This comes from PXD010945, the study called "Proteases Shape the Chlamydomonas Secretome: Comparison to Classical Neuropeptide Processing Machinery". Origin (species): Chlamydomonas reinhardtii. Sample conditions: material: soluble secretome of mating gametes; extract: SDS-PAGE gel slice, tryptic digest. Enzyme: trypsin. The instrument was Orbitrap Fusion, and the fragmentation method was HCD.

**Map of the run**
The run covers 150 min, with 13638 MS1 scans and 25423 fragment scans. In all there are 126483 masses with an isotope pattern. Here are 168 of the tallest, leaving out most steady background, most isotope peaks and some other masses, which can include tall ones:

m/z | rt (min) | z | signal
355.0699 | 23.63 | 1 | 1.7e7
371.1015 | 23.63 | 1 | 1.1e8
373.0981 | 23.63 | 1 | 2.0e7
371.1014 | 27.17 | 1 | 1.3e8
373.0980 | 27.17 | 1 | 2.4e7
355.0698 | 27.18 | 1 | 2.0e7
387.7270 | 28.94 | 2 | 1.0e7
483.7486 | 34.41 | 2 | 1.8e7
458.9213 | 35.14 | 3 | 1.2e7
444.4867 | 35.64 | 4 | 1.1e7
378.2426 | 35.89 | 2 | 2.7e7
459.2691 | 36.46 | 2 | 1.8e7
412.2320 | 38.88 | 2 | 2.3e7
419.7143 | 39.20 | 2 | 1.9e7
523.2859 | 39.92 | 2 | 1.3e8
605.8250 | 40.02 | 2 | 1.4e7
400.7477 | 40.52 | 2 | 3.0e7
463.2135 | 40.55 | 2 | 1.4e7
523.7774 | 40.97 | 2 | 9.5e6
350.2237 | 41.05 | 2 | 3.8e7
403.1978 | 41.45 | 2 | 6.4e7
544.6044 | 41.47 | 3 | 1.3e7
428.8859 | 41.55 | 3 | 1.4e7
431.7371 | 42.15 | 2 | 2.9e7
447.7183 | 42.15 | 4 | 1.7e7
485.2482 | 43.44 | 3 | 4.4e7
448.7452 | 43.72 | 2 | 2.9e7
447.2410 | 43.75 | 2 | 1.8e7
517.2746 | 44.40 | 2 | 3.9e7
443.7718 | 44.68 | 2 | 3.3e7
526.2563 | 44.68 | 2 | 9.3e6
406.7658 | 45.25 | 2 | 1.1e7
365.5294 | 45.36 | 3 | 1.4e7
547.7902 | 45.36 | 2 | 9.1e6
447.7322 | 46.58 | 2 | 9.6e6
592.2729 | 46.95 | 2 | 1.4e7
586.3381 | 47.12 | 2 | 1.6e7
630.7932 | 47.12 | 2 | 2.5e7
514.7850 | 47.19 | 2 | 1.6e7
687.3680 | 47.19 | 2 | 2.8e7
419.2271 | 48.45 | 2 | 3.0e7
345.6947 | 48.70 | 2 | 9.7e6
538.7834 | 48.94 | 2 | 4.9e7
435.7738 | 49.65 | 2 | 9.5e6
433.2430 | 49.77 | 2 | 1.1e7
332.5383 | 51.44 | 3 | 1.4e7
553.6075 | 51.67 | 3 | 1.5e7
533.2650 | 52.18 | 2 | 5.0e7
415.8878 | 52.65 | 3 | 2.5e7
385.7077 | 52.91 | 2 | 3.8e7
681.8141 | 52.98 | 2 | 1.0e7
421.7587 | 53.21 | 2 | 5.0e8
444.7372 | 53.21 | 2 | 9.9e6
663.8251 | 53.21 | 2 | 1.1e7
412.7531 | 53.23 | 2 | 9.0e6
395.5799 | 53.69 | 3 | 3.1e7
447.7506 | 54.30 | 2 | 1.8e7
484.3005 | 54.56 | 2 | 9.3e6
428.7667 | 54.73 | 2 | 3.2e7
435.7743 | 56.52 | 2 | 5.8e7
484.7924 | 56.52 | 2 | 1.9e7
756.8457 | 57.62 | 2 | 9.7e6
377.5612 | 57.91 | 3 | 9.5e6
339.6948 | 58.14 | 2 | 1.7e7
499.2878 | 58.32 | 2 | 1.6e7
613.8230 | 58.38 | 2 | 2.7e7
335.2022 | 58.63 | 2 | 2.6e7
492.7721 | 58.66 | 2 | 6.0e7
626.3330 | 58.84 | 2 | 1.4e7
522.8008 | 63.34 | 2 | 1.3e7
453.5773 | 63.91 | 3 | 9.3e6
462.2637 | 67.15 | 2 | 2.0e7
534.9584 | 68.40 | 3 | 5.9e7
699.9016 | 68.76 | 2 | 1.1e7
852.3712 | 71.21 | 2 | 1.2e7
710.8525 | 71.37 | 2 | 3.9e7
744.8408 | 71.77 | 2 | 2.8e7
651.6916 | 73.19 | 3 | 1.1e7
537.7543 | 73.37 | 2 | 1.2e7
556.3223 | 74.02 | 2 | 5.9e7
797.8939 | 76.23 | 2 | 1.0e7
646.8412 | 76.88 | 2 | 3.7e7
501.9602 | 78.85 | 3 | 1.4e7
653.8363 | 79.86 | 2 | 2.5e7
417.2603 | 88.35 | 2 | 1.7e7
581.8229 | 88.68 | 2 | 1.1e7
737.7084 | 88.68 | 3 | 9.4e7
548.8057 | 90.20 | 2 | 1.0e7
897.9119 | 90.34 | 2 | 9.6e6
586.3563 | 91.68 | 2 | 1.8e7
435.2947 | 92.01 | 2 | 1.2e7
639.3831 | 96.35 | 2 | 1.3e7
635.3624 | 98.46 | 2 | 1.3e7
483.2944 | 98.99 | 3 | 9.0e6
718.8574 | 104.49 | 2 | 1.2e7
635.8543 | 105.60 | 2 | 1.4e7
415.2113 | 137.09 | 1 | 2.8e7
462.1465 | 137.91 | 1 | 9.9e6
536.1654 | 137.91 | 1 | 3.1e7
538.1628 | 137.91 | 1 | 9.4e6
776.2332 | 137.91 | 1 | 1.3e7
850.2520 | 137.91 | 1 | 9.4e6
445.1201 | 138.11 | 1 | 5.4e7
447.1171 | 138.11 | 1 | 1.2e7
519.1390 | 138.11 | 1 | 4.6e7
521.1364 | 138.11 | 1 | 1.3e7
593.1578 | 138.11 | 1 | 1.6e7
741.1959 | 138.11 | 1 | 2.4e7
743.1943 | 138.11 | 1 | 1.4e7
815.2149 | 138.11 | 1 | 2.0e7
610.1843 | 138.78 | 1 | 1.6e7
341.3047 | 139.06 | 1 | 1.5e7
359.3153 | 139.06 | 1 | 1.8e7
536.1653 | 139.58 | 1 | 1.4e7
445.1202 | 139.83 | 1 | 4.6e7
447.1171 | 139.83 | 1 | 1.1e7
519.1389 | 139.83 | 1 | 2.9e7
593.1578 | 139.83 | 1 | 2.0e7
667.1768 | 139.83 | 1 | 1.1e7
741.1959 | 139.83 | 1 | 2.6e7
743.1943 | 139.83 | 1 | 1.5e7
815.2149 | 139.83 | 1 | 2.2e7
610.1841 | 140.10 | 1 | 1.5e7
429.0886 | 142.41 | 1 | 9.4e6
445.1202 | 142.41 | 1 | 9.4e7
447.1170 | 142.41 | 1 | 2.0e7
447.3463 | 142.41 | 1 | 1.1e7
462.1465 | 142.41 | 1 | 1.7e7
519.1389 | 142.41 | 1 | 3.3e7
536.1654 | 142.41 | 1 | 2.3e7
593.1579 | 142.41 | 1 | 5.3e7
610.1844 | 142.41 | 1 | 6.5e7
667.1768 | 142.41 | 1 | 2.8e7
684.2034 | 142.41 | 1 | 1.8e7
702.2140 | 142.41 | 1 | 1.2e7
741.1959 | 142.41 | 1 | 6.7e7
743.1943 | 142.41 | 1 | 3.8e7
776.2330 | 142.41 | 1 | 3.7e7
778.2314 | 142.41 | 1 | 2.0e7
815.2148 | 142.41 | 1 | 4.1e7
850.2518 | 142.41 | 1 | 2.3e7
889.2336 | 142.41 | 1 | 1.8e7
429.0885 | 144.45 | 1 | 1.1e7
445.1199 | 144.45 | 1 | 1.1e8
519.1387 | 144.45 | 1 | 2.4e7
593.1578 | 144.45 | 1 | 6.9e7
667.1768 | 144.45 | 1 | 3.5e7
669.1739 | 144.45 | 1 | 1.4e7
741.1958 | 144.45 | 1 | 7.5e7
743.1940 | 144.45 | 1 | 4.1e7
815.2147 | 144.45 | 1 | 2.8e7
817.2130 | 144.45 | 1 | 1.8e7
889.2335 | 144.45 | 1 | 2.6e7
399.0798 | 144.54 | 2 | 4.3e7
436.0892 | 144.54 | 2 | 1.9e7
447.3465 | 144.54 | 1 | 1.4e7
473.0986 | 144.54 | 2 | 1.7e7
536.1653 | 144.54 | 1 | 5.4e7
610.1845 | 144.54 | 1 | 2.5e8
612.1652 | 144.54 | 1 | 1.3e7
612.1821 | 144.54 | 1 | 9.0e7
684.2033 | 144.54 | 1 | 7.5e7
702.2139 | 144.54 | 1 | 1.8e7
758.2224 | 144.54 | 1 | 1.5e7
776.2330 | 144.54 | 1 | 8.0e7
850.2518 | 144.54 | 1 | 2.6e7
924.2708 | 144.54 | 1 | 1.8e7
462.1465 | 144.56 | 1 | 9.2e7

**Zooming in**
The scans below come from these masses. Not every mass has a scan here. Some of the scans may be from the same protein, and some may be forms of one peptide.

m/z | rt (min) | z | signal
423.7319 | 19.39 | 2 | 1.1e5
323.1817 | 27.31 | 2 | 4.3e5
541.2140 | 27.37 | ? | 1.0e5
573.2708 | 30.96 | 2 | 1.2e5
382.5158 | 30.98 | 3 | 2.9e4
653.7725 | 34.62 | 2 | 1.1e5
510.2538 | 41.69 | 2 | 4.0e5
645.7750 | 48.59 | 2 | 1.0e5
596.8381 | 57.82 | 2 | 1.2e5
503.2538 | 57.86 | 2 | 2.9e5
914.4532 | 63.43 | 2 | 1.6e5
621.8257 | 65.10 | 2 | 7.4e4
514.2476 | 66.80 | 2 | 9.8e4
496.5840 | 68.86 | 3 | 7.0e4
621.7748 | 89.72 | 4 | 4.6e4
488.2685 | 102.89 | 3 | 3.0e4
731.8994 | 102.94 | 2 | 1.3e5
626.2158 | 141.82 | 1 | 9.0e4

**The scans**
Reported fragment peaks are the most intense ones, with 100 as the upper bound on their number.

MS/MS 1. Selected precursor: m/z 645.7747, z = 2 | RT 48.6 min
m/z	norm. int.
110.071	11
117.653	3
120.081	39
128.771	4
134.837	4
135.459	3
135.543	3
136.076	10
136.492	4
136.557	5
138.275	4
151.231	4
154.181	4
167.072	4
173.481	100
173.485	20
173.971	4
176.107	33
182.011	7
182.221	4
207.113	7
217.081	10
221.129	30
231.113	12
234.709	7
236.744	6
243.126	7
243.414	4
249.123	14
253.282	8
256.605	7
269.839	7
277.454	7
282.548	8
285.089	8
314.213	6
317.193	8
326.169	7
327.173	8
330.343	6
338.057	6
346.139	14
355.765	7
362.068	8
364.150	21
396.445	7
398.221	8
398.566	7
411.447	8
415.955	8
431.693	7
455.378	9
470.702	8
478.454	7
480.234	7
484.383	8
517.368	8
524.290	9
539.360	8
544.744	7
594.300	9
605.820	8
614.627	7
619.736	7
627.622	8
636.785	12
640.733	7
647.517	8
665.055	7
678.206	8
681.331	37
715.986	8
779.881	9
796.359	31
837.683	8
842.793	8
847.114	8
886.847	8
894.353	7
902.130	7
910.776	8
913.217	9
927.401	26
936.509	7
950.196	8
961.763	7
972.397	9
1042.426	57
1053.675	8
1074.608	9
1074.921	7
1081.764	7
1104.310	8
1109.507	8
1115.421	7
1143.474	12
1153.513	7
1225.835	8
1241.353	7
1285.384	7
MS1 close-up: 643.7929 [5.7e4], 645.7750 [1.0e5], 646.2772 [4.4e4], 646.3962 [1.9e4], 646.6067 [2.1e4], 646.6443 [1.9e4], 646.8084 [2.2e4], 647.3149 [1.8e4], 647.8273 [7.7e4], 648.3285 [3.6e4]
Proposed peptides:
1. FTDMDSYNAAR: very high, 99%
Fragment assignments:
m/z 317.193: y3
m/z 594.300: y5
m/z 681.331: y6
m/z 796.359: y7
m/z 927.401: y8
m/z 1042.426: y9
m/z 1143.474: y10
m/z 249.123: b2
m/z 364.150: b3
m/z 231.113: b2-H2O
m/z 346.139: b3-H2O
m/z 221.129: a2
m/z 120.081: imm F
m/z 136.076: imm Y

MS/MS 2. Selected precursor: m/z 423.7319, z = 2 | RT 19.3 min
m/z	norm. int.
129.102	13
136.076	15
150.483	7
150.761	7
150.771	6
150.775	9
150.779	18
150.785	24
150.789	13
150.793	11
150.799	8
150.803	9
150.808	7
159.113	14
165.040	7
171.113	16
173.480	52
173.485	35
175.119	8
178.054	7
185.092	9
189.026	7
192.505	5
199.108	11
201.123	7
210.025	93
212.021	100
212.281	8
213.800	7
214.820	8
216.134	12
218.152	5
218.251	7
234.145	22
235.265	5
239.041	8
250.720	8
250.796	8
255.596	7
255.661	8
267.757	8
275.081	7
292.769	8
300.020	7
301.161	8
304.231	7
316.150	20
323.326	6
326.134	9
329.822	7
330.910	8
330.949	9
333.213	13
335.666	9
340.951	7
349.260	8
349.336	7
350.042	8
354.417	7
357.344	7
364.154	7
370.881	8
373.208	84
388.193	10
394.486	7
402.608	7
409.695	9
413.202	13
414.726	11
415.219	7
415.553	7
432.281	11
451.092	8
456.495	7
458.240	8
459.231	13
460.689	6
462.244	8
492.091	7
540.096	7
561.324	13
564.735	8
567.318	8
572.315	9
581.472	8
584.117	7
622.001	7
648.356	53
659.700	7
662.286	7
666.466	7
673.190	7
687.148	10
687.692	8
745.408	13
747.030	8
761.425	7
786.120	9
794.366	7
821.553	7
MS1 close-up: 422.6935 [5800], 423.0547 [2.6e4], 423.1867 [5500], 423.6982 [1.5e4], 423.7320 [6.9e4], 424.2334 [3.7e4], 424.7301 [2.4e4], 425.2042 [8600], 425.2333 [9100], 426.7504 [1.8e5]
Proposed peptides:
1. TPSEVVSK: very high, 99%
Fragment assignments:
m/z 234.145: y2
m/z 333.213: y3
m/z 432.281: y4
m/z 561.324: y5
m/z 648.356: y6
m/z 745.408: y7
m/z 373.208: y7^2
m/z 199.108: b2
m/z 129.102: y1-H2O
m/z 216.134: y2-H2O
m/z 171.113: a2
m/z 414.726: p-H2O^2
m/z 415.219: p-NH3^2
m/z 316.150: internal-SEV
m/z 413.202: internal-PSEV

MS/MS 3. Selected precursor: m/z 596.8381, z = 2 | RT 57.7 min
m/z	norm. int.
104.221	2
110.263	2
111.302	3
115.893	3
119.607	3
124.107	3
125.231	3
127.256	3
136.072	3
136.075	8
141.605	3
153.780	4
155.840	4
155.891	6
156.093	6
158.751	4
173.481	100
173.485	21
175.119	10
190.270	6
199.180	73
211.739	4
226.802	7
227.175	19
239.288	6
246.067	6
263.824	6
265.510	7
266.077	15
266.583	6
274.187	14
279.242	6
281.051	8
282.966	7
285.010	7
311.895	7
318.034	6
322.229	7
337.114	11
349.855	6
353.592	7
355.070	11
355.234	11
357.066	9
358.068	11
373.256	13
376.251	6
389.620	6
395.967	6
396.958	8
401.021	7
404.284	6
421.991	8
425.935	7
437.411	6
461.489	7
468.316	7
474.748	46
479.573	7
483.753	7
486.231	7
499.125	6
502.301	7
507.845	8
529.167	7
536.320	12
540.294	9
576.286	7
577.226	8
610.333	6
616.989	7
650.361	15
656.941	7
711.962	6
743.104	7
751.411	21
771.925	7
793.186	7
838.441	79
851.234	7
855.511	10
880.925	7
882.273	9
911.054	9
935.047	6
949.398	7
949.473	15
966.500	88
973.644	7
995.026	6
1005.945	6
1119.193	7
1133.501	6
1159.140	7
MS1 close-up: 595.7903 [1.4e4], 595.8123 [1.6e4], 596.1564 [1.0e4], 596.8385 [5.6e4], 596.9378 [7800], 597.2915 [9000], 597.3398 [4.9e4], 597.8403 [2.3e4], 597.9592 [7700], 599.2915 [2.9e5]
Proposed peptides:
1. LLQSTNYVVR: very high, 99%
Fragment assignments:
m/z 175.119: y1
m/z 274.187: y2
m/z 373.256: y3
m/z 536.320: y4
m/z 650.361: y5
m/z 751.411: y6
m/z 838.441: y7
m/z 966.500: y8
m/z 483.753: y8^2
m/z 540.294: y9^2
m/z 227.175: b2
m/z 355.234: b3
m/z 949.473: y8-NH3
m/z 474.748: y8-H2O^2
m/z 199.180: a2
m/z 136.075: imm Y

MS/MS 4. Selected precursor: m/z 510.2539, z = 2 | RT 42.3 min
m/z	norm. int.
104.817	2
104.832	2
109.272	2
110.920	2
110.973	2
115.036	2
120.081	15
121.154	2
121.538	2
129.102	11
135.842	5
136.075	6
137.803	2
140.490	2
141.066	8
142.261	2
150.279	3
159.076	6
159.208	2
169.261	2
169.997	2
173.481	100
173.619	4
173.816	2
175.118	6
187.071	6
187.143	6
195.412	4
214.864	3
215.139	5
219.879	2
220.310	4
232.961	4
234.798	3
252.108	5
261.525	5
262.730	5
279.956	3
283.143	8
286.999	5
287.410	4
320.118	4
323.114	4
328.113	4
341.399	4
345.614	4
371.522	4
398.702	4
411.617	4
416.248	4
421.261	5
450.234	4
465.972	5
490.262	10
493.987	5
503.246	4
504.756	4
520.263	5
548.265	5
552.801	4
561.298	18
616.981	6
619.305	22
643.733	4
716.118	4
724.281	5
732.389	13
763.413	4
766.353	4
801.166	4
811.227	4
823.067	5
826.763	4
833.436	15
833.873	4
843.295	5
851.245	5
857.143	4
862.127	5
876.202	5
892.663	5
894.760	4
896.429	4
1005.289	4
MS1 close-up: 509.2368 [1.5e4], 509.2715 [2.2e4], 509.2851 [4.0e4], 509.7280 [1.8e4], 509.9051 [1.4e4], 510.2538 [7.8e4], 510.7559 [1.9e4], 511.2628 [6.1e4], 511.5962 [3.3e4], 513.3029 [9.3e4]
Proposed peptides:
1. GETLEDTVR: very high, 99%
Fragment assignments:
m/z 175.118: y1
m/z 490.262: y4
m/z 619.305: y5
m/z 732.389: y6
m/z 833.436: y7
m/z 187.071: b2
m/z 159.076: a2

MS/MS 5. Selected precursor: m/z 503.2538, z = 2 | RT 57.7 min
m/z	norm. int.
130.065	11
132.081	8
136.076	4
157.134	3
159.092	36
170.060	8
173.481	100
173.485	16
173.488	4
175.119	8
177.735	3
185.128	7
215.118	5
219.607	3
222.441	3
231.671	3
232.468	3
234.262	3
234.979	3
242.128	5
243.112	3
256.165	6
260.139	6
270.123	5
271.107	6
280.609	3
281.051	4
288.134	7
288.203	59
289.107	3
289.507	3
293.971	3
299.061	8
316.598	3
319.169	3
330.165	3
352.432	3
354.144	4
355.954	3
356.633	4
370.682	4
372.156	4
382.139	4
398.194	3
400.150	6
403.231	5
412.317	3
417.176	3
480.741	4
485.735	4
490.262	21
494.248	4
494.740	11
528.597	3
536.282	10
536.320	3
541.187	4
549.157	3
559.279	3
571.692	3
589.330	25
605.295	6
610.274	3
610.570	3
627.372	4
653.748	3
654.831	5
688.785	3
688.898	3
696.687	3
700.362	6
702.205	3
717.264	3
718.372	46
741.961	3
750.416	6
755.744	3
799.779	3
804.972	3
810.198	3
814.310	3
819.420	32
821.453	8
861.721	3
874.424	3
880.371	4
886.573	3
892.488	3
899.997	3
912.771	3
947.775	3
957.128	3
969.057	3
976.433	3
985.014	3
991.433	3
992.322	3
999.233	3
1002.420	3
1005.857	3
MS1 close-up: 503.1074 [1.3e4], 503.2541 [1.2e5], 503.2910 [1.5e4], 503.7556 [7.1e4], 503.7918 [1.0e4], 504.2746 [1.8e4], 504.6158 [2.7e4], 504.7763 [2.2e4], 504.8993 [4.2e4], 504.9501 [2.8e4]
Proposed peptides:
1. WTEVSDLR: very high, 99%
Fragment assignments:
m/z 175.119: y1
m/z 288.203: y2
m/z 403.231: y3
m/z 490.262: y4
m/z 589.330: y5
m/z 718.372: y6
m/z 819.420: y7
m/z 288.134: b2
m/z 417.176: b3
m/z 700.362: y6-H2O
m/z 270.123: b2-H2O
m/z 260.139: a2
m/z 494.248: p-H2O^2
m/z 494.740: p-NH3^2
m/z 330.165: internal-TEV
m/z 159.092: imm W

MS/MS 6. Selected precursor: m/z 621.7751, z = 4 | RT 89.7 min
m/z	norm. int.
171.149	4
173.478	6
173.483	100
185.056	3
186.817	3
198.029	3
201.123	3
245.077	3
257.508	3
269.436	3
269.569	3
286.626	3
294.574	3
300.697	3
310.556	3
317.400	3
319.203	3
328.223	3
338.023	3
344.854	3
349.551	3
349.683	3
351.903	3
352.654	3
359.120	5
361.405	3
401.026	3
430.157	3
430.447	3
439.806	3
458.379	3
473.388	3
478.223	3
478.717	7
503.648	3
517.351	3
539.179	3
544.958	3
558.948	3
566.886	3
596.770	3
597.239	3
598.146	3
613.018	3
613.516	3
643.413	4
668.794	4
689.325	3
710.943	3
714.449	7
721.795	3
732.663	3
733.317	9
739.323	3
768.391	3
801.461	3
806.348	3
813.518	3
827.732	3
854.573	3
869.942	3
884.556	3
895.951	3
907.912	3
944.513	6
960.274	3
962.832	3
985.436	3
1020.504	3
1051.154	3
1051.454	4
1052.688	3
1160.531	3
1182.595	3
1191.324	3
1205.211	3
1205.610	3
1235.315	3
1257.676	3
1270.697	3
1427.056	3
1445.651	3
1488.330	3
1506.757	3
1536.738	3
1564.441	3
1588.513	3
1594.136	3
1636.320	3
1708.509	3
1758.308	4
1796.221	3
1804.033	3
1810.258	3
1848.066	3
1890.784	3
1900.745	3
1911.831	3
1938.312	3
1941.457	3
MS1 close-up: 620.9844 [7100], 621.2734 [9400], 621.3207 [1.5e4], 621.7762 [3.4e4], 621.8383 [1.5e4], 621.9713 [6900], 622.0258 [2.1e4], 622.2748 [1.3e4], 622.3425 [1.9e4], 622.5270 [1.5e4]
Proposed peptides: no confident match

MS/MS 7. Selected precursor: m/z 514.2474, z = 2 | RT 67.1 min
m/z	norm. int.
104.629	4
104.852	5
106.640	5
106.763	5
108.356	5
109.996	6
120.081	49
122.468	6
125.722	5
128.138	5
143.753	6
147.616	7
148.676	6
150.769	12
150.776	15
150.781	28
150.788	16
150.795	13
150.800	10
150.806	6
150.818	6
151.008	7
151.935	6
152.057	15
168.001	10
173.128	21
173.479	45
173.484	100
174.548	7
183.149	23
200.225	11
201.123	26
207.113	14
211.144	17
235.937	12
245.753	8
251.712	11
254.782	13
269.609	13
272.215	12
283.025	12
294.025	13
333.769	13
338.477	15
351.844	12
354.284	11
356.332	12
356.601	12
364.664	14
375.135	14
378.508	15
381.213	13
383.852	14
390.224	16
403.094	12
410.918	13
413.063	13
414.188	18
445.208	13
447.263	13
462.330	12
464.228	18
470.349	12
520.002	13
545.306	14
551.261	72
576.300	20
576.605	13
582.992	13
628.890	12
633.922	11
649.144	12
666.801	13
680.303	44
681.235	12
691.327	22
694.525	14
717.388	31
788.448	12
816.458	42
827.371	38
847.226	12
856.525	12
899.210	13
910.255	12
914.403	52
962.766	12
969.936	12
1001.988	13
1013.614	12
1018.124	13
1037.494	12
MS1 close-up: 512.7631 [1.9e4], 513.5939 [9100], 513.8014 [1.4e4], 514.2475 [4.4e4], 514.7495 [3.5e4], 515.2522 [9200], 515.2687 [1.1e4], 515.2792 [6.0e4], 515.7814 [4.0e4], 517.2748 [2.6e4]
Proposed peptides:
1. LSFESAMSR: very high, 99%
Fragment assignments:
m/z 464.228: y4
m/z 551.261: y5
m/z 680.303: y6
m/z 827.371: y7
m/z 414.188: y7^2
m/z 914.403: y8
m/z 201.123: b2
m/z 173.128: a2
m/z 120.081: imm F

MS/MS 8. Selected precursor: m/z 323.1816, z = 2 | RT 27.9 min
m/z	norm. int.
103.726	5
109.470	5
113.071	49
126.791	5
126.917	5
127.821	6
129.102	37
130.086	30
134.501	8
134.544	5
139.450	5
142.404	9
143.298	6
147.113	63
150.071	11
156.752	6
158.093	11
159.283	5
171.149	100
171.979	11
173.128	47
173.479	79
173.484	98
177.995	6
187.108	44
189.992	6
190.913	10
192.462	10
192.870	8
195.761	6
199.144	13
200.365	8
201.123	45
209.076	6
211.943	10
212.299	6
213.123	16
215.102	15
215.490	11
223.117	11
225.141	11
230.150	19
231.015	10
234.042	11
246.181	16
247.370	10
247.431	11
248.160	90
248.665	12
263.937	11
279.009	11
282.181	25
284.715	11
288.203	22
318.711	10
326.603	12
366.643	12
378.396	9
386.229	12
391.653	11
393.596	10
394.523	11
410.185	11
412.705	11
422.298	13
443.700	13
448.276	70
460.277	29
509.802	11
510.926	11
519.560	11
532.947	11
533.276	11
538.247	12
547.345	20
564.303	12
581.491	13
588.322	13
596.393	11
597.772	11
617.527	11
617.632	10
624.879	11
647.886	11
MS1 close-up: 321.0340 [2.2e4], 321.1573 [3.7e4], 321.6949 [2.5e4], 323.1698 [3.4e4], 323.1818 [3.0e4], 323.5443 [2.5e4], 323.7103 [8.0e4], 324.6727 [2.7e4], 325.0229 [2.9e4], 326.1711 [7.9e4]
Proposed peptides: unknown

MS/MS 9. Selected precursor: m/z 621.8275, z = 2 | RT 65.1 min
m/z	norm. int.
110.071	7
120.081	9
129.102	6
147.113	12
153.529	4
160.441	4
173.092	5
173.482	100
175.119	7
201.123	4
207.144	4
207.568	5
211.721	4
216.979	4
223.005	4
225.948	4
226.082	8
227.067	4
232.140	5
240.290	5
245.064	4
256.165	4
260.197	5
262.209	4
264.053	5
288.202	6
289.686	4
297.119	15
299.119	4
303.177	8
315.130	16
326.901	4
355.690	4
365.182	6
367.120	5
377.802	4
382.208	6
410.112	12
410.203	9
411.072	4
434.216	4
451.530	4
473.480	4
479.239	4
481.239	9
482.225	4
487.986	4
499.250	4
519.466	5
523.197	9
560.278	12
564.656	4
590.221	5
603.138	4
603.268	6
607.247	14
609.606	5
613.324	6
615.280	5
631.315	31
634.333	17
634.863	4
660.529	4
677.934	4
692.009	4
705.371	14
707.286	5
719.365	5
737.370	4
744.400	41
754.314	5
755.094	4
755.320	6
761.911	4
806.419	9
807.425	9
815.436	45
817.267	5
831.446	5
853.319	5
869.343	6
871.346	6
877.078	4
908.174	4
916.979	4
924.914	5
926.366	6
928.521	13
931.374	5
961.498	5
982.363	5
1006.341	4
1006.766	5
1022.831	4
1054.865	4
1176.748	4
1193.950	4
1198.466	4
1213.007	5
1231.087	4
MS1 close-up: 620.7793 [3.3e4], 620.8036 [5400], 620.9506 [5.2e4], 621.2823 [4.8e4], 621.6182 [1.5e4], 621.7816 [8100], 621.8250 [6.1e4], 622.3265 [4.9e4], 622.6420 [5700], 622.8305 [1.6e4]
Proposed peptides:
1. ENALALAQEAGR: very high, 99%
Fragment assignments:
m/z 175.119: y1
m/z 232.140: y2
m/z 303.177: y3
m/z 560.278: y5
m/z 631.315: y6
m/z 744.400: y7
m/z 815.436: y8
m/z 928.521: y9
m/z 315.130: b3
m/z 499.250: b5
m/z 226.082: b2-H2O
m/z 227.067: b2-NH3
m/z 297.119: b3-H2O
m/z 410.203: b4-H2O
m/z 481.239: b5-H2O
m/z 482.225: b5-NH3
m/z 256.165: internal-ALA

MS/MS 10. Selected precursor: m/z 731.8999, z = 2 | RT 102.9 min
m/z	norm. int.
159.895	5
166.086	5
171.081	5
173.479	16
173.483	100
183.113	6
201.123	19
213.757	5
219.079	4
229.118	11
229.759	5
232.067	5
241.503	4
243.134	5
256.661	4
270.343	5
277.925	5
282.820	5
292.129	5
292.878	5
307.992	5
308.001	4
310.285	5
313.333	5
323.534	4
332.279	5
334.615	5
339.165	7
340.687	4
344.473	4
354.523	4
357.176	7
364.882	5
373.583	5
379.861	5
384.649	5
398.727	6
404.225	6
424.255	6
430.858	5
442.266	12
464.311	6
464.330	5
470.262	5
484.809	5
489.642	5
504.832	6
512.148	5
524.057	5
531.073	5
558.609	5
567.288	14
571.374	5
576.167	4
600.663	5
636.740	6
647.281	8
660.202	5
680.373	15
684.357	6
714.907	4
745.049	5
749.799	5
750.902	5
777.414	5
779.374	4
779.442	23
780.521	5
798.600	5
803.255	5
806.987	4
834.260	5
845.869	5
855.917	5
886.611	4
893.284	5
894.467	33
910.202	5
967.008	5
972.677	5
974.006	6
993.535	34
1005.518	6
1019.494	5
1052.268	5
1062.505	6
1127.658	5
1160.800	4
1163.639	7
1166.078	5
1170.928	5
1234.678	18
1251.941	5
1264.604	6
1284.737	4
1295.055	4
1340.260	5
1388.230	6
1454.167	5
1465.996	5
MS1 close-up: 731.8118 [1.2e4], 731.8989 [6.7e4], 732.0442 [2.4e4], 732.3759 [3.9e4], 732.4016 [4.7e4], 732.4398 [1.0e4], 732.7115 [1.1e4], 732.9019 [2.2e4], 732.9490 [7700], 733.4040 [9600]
Proposed peptides:
1. EVAGLVDVLYQTR: very high, 99%
Fragment assignments:
m/z 404.225: y3
m/z 567.288: y4
m/z 680.373: y5
m/z 779.442: y6
m/z 894.467: y7
m/z 993.535: y8
m/z 1163.639: y10
m/z 1234.678: y11
m/z 229.118: b2
m/z 357.176: b4
m/z 470.262: b5
m/z 684.357: b7
m/z 339.165: b4-H2O
m/z 201.123: a2
m/z 442.266: a5

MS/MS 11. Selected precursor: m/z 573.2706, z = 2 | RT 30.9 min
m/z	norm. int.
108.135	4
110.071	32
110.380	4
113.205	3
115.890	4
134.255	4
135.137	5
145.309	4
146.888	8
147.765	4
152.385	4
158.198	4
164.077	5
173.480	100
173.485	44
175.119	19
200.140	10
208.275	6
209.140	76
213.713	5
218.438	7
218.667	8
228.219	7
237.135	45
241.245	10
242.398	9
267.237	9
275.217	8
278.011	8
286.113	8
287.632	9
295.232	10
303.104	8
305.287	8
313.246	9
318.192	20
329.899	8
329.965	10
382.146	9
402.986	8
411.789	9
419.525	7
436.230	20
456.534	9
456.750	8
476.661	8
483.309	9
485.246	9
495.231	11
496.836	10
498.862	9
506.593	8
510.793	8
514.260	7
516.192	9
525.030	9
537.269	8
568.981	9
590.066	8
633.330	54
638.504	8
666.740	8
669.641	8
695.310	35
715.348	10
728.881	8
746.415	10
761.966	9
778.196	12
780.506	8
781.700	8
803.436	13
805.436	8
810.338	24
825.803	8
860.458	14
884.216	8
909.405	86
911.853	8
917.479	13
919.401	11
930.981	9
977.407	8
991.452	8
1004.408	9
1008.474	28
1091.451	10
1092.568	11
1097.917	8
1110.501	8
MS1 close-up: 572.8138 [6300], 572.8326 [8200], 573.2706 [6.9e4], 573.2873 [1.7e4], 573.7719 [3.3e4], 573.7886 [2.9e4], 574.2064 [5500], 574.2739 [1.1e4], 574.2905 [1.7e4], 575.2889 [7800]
Proposed peptides:
1. HVVDSGDFNR: very high, 99%
Fragment assignments:
m/z 175.119: y1
m/z 436.230: y3
m/z 695.310: y6
m/z 810.338: y7
m/z 909.405: y8
m/z 1008.474: y9
m/z 237.135: b2
m/z 991.452: y9-NH3
m/z 318.192: b3-H2O
m/z 209.140: a2
m/z 110.071: imm H

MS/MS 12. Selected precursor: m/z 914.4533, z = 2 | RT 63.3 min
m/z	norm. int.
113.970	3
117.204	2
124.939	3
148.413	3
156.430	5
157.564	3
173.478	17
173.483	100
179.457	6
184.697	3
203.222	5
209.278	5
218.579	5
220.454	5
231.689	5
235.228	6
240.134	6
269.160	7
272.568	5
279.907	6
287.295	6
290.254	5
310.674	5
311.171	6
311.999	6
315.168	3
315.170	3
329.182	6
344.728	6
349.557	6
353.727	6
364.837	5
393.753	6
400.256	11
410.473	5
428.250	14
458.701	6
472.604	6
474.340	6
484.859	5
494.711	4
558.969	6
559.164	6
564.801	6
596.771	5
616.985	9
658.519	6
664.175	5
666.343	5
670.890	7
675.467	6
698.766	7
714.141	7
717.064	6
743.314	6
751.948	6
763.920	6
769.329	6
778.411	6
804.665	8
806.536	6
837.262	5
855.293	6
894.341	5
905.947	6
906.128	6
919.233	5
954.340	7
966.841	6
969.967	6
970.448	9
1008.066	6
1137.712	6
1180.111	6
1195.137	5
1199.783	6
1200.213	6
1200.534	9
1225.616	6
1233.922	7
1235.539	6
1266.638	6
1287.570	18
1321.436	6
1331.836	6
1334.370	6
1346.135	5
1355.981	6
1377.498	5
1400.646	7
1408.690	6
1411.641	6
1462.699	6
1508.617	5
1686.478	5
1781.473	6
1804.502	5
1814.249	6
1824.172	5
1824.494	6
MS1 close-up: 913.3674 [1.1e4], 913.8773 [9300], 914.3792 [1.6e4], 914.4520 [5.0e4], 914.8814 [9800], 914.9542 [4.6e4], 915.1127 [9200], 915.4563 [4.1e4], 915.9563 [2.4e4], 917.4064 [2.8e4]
Proposed peptides:
1. LGGTVLSTESAGEYSSAAK: high, 90%
Fragment assignments:
m/z 970.448: y10
m/z 1200.534: y12
m/z 1287.570: y13
m/z 1400.646: y14
m/z 329.182: b4
m/z 428.250: b5
m/z 311.171: b4-H2O
m/z 400.256: a5
m/z 905.947: p-NH3^2

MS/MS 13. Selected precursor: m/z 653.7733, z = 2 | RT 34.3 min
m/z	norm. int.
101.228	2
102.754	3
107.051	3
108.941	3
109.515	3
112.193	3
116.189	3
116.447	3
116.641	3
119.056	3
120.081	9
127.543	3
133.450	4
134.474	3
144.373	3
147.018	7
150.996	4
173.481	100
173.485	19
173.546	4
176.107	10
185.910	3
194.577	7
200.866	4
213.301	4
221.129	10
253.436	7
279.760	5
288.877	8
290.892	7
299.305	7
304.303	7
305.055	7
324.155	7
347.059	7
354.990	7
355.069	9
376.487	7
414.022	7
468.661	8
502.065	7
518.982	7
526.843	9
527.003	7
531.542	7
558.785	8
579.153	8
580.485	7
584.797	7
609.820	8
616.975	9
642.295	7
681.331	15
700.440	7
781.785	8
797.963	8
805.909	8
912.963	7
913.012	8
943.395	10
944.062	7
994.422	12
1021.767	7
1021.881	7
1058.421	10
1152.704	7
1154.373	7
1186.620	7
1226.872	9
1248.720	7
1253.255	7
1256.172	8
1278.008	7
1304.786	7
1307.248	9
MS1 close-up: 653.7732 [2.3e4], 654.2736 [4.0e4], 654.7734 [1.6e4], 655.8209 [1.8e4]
Relative to scan 1, the neutral mass is about 16.00 Da heavier. Shared peaks include scan 1's y6. Shifted by that mass: that scan's y8 to 943.395, y9 to 1058.421.
Proposed peptides:
1. FTDM[Oxidation]DSYNAAR: high, 90%
Fragment assignments:
m/z 681.331: y6
m/z 943.395: y8
m/z 1058.421: y9
m/z 994.422: y9-CH4SO
m/z 221.129: a2
m/z 120.081: imm F

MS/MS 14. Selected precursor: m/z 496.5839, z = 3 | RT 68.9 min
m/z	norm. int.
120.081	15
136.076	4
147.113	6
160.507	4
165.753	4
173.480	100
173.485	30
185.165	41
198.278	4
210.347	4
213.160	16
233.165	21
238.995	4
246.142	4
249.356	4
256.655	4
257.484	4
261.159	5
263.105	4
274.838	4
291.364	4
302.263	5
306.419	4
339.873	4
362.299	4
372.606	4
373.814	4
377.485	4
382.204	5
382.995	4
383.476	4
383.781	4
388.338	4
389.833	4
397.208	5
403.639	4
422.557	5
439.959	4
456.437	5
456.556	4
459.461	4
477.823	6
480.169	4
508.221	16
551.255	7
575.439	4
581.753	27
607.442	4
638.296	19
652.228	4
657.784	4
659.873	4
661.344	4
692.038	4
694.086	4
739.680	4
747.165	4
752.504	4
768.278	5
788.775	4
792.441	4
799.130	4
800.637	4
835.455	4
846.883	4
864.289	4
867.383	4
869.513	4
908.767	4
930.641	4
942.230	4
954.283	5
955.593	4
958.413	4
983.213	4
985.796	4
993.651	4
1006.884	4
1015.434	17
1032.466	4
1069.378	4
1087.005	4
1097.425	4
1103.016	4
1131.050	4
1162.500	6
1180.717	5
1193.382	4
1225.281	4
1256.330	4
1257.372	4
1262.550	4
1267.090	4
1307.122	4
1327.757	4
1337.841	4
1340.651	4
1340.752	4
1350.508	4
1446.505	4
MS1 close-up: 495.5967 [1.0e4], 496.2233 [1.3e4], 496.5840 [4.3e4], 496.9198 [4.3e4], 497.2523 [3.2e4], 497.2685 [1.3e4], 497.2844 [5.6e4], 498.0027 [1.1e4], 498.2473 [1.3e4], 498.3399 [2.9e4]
Proposed peptides:
1. LVLFGDEEHEATK: high, 90%
Fragment assignments:
m/z 147.113: y1
m/z 958.413: y8
m/z 1015.434: y9
m/z 508.221: y9^2
m/z 1162.500: y10
m/z 581.753: y10^2
m/z 638.296: y11^2
m/z 213.160: b2
m/z 185.165: a2
m/z 120.081: imm F

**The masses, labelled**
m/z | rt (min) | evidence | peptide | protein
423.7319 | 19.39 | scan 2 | TPSEVVSK | Uncharacterized protein (A0A2K3CPK4)
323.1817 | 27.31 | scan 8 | unknown | -
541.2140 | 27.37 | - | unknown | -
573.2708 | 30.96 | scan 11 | HVVDSGDFNR | aspartate carbamoyltransferase (A0A2K3E0J4)
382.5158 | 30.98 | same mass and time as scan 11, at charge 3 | HVVDSGDFNR | aspartate carbamoyltransferase (A0A2K3E0J4)
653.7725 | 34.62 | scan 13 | FTDM[Oxidation]DSYNAAR | aspartate carbamoyltransferase (A0A2K3E0J4)
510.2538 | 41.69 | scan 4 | GETLEDTVR | aspartate carbamoyltransferase (A0A2K3E0J4)
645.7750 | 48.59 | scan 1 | FTDMDSYNAAR | aspartate carbamoyltransferase (A0A2K3E0J4)
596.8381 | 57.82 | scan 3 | LLQSTNYVVR | Uncharacterized protein (A0A2K3CPK4)
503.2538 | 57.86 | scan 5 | WTEVSDLR | aspartate carbamoyltransferase (A0A2K3E0J4)
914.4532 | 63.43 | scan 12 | LGGTVLSTESAGEYSSAAK | aspartate carbamoyltransferase (A0A2K3E0J4)
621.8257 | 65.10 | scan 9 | ENALALAQEAGR | Uncharacterized protein (A0A2K3CPK4)
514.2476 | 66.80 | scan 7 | LSFESAMSR | aspartate carbamoyltransferase (A0A2K3E0J4)
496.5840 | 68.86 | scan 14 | LVLFGDEEHEATK | Uncharacterized protein (A0A2K3CPK4)
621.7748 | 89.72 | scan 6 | unknown | -
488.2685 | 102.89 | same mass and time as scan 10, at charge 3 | EVAGLVDVLYQTR | aspartate carbamoyltransferase (A0A2K3E0J4)
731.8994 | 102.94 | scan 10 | EVAGLVDVLYQTR | aspartate carbamoyltransferase (A0A2K3E0J4)
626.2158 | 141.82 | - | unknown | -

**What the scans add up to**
- Scans 1, 4, 5, 7, 10, 11, 12 and 13: 7 peptides of aspartate carbamoyltransferase (CHLRE_02g079700v5, A0A2K3E0J4). These scans cover residues 61-70, 114-150, 265-285 and 291-301 of its 372 residues.
- Scans 2, 3, 9 and 14: 4 peptides of Uncharacterized protein (CHLRE_17g709950v5, A0A2K3CPK4). These scans cover residues 17-24, 60-84 and 226-235 of its 382 residues.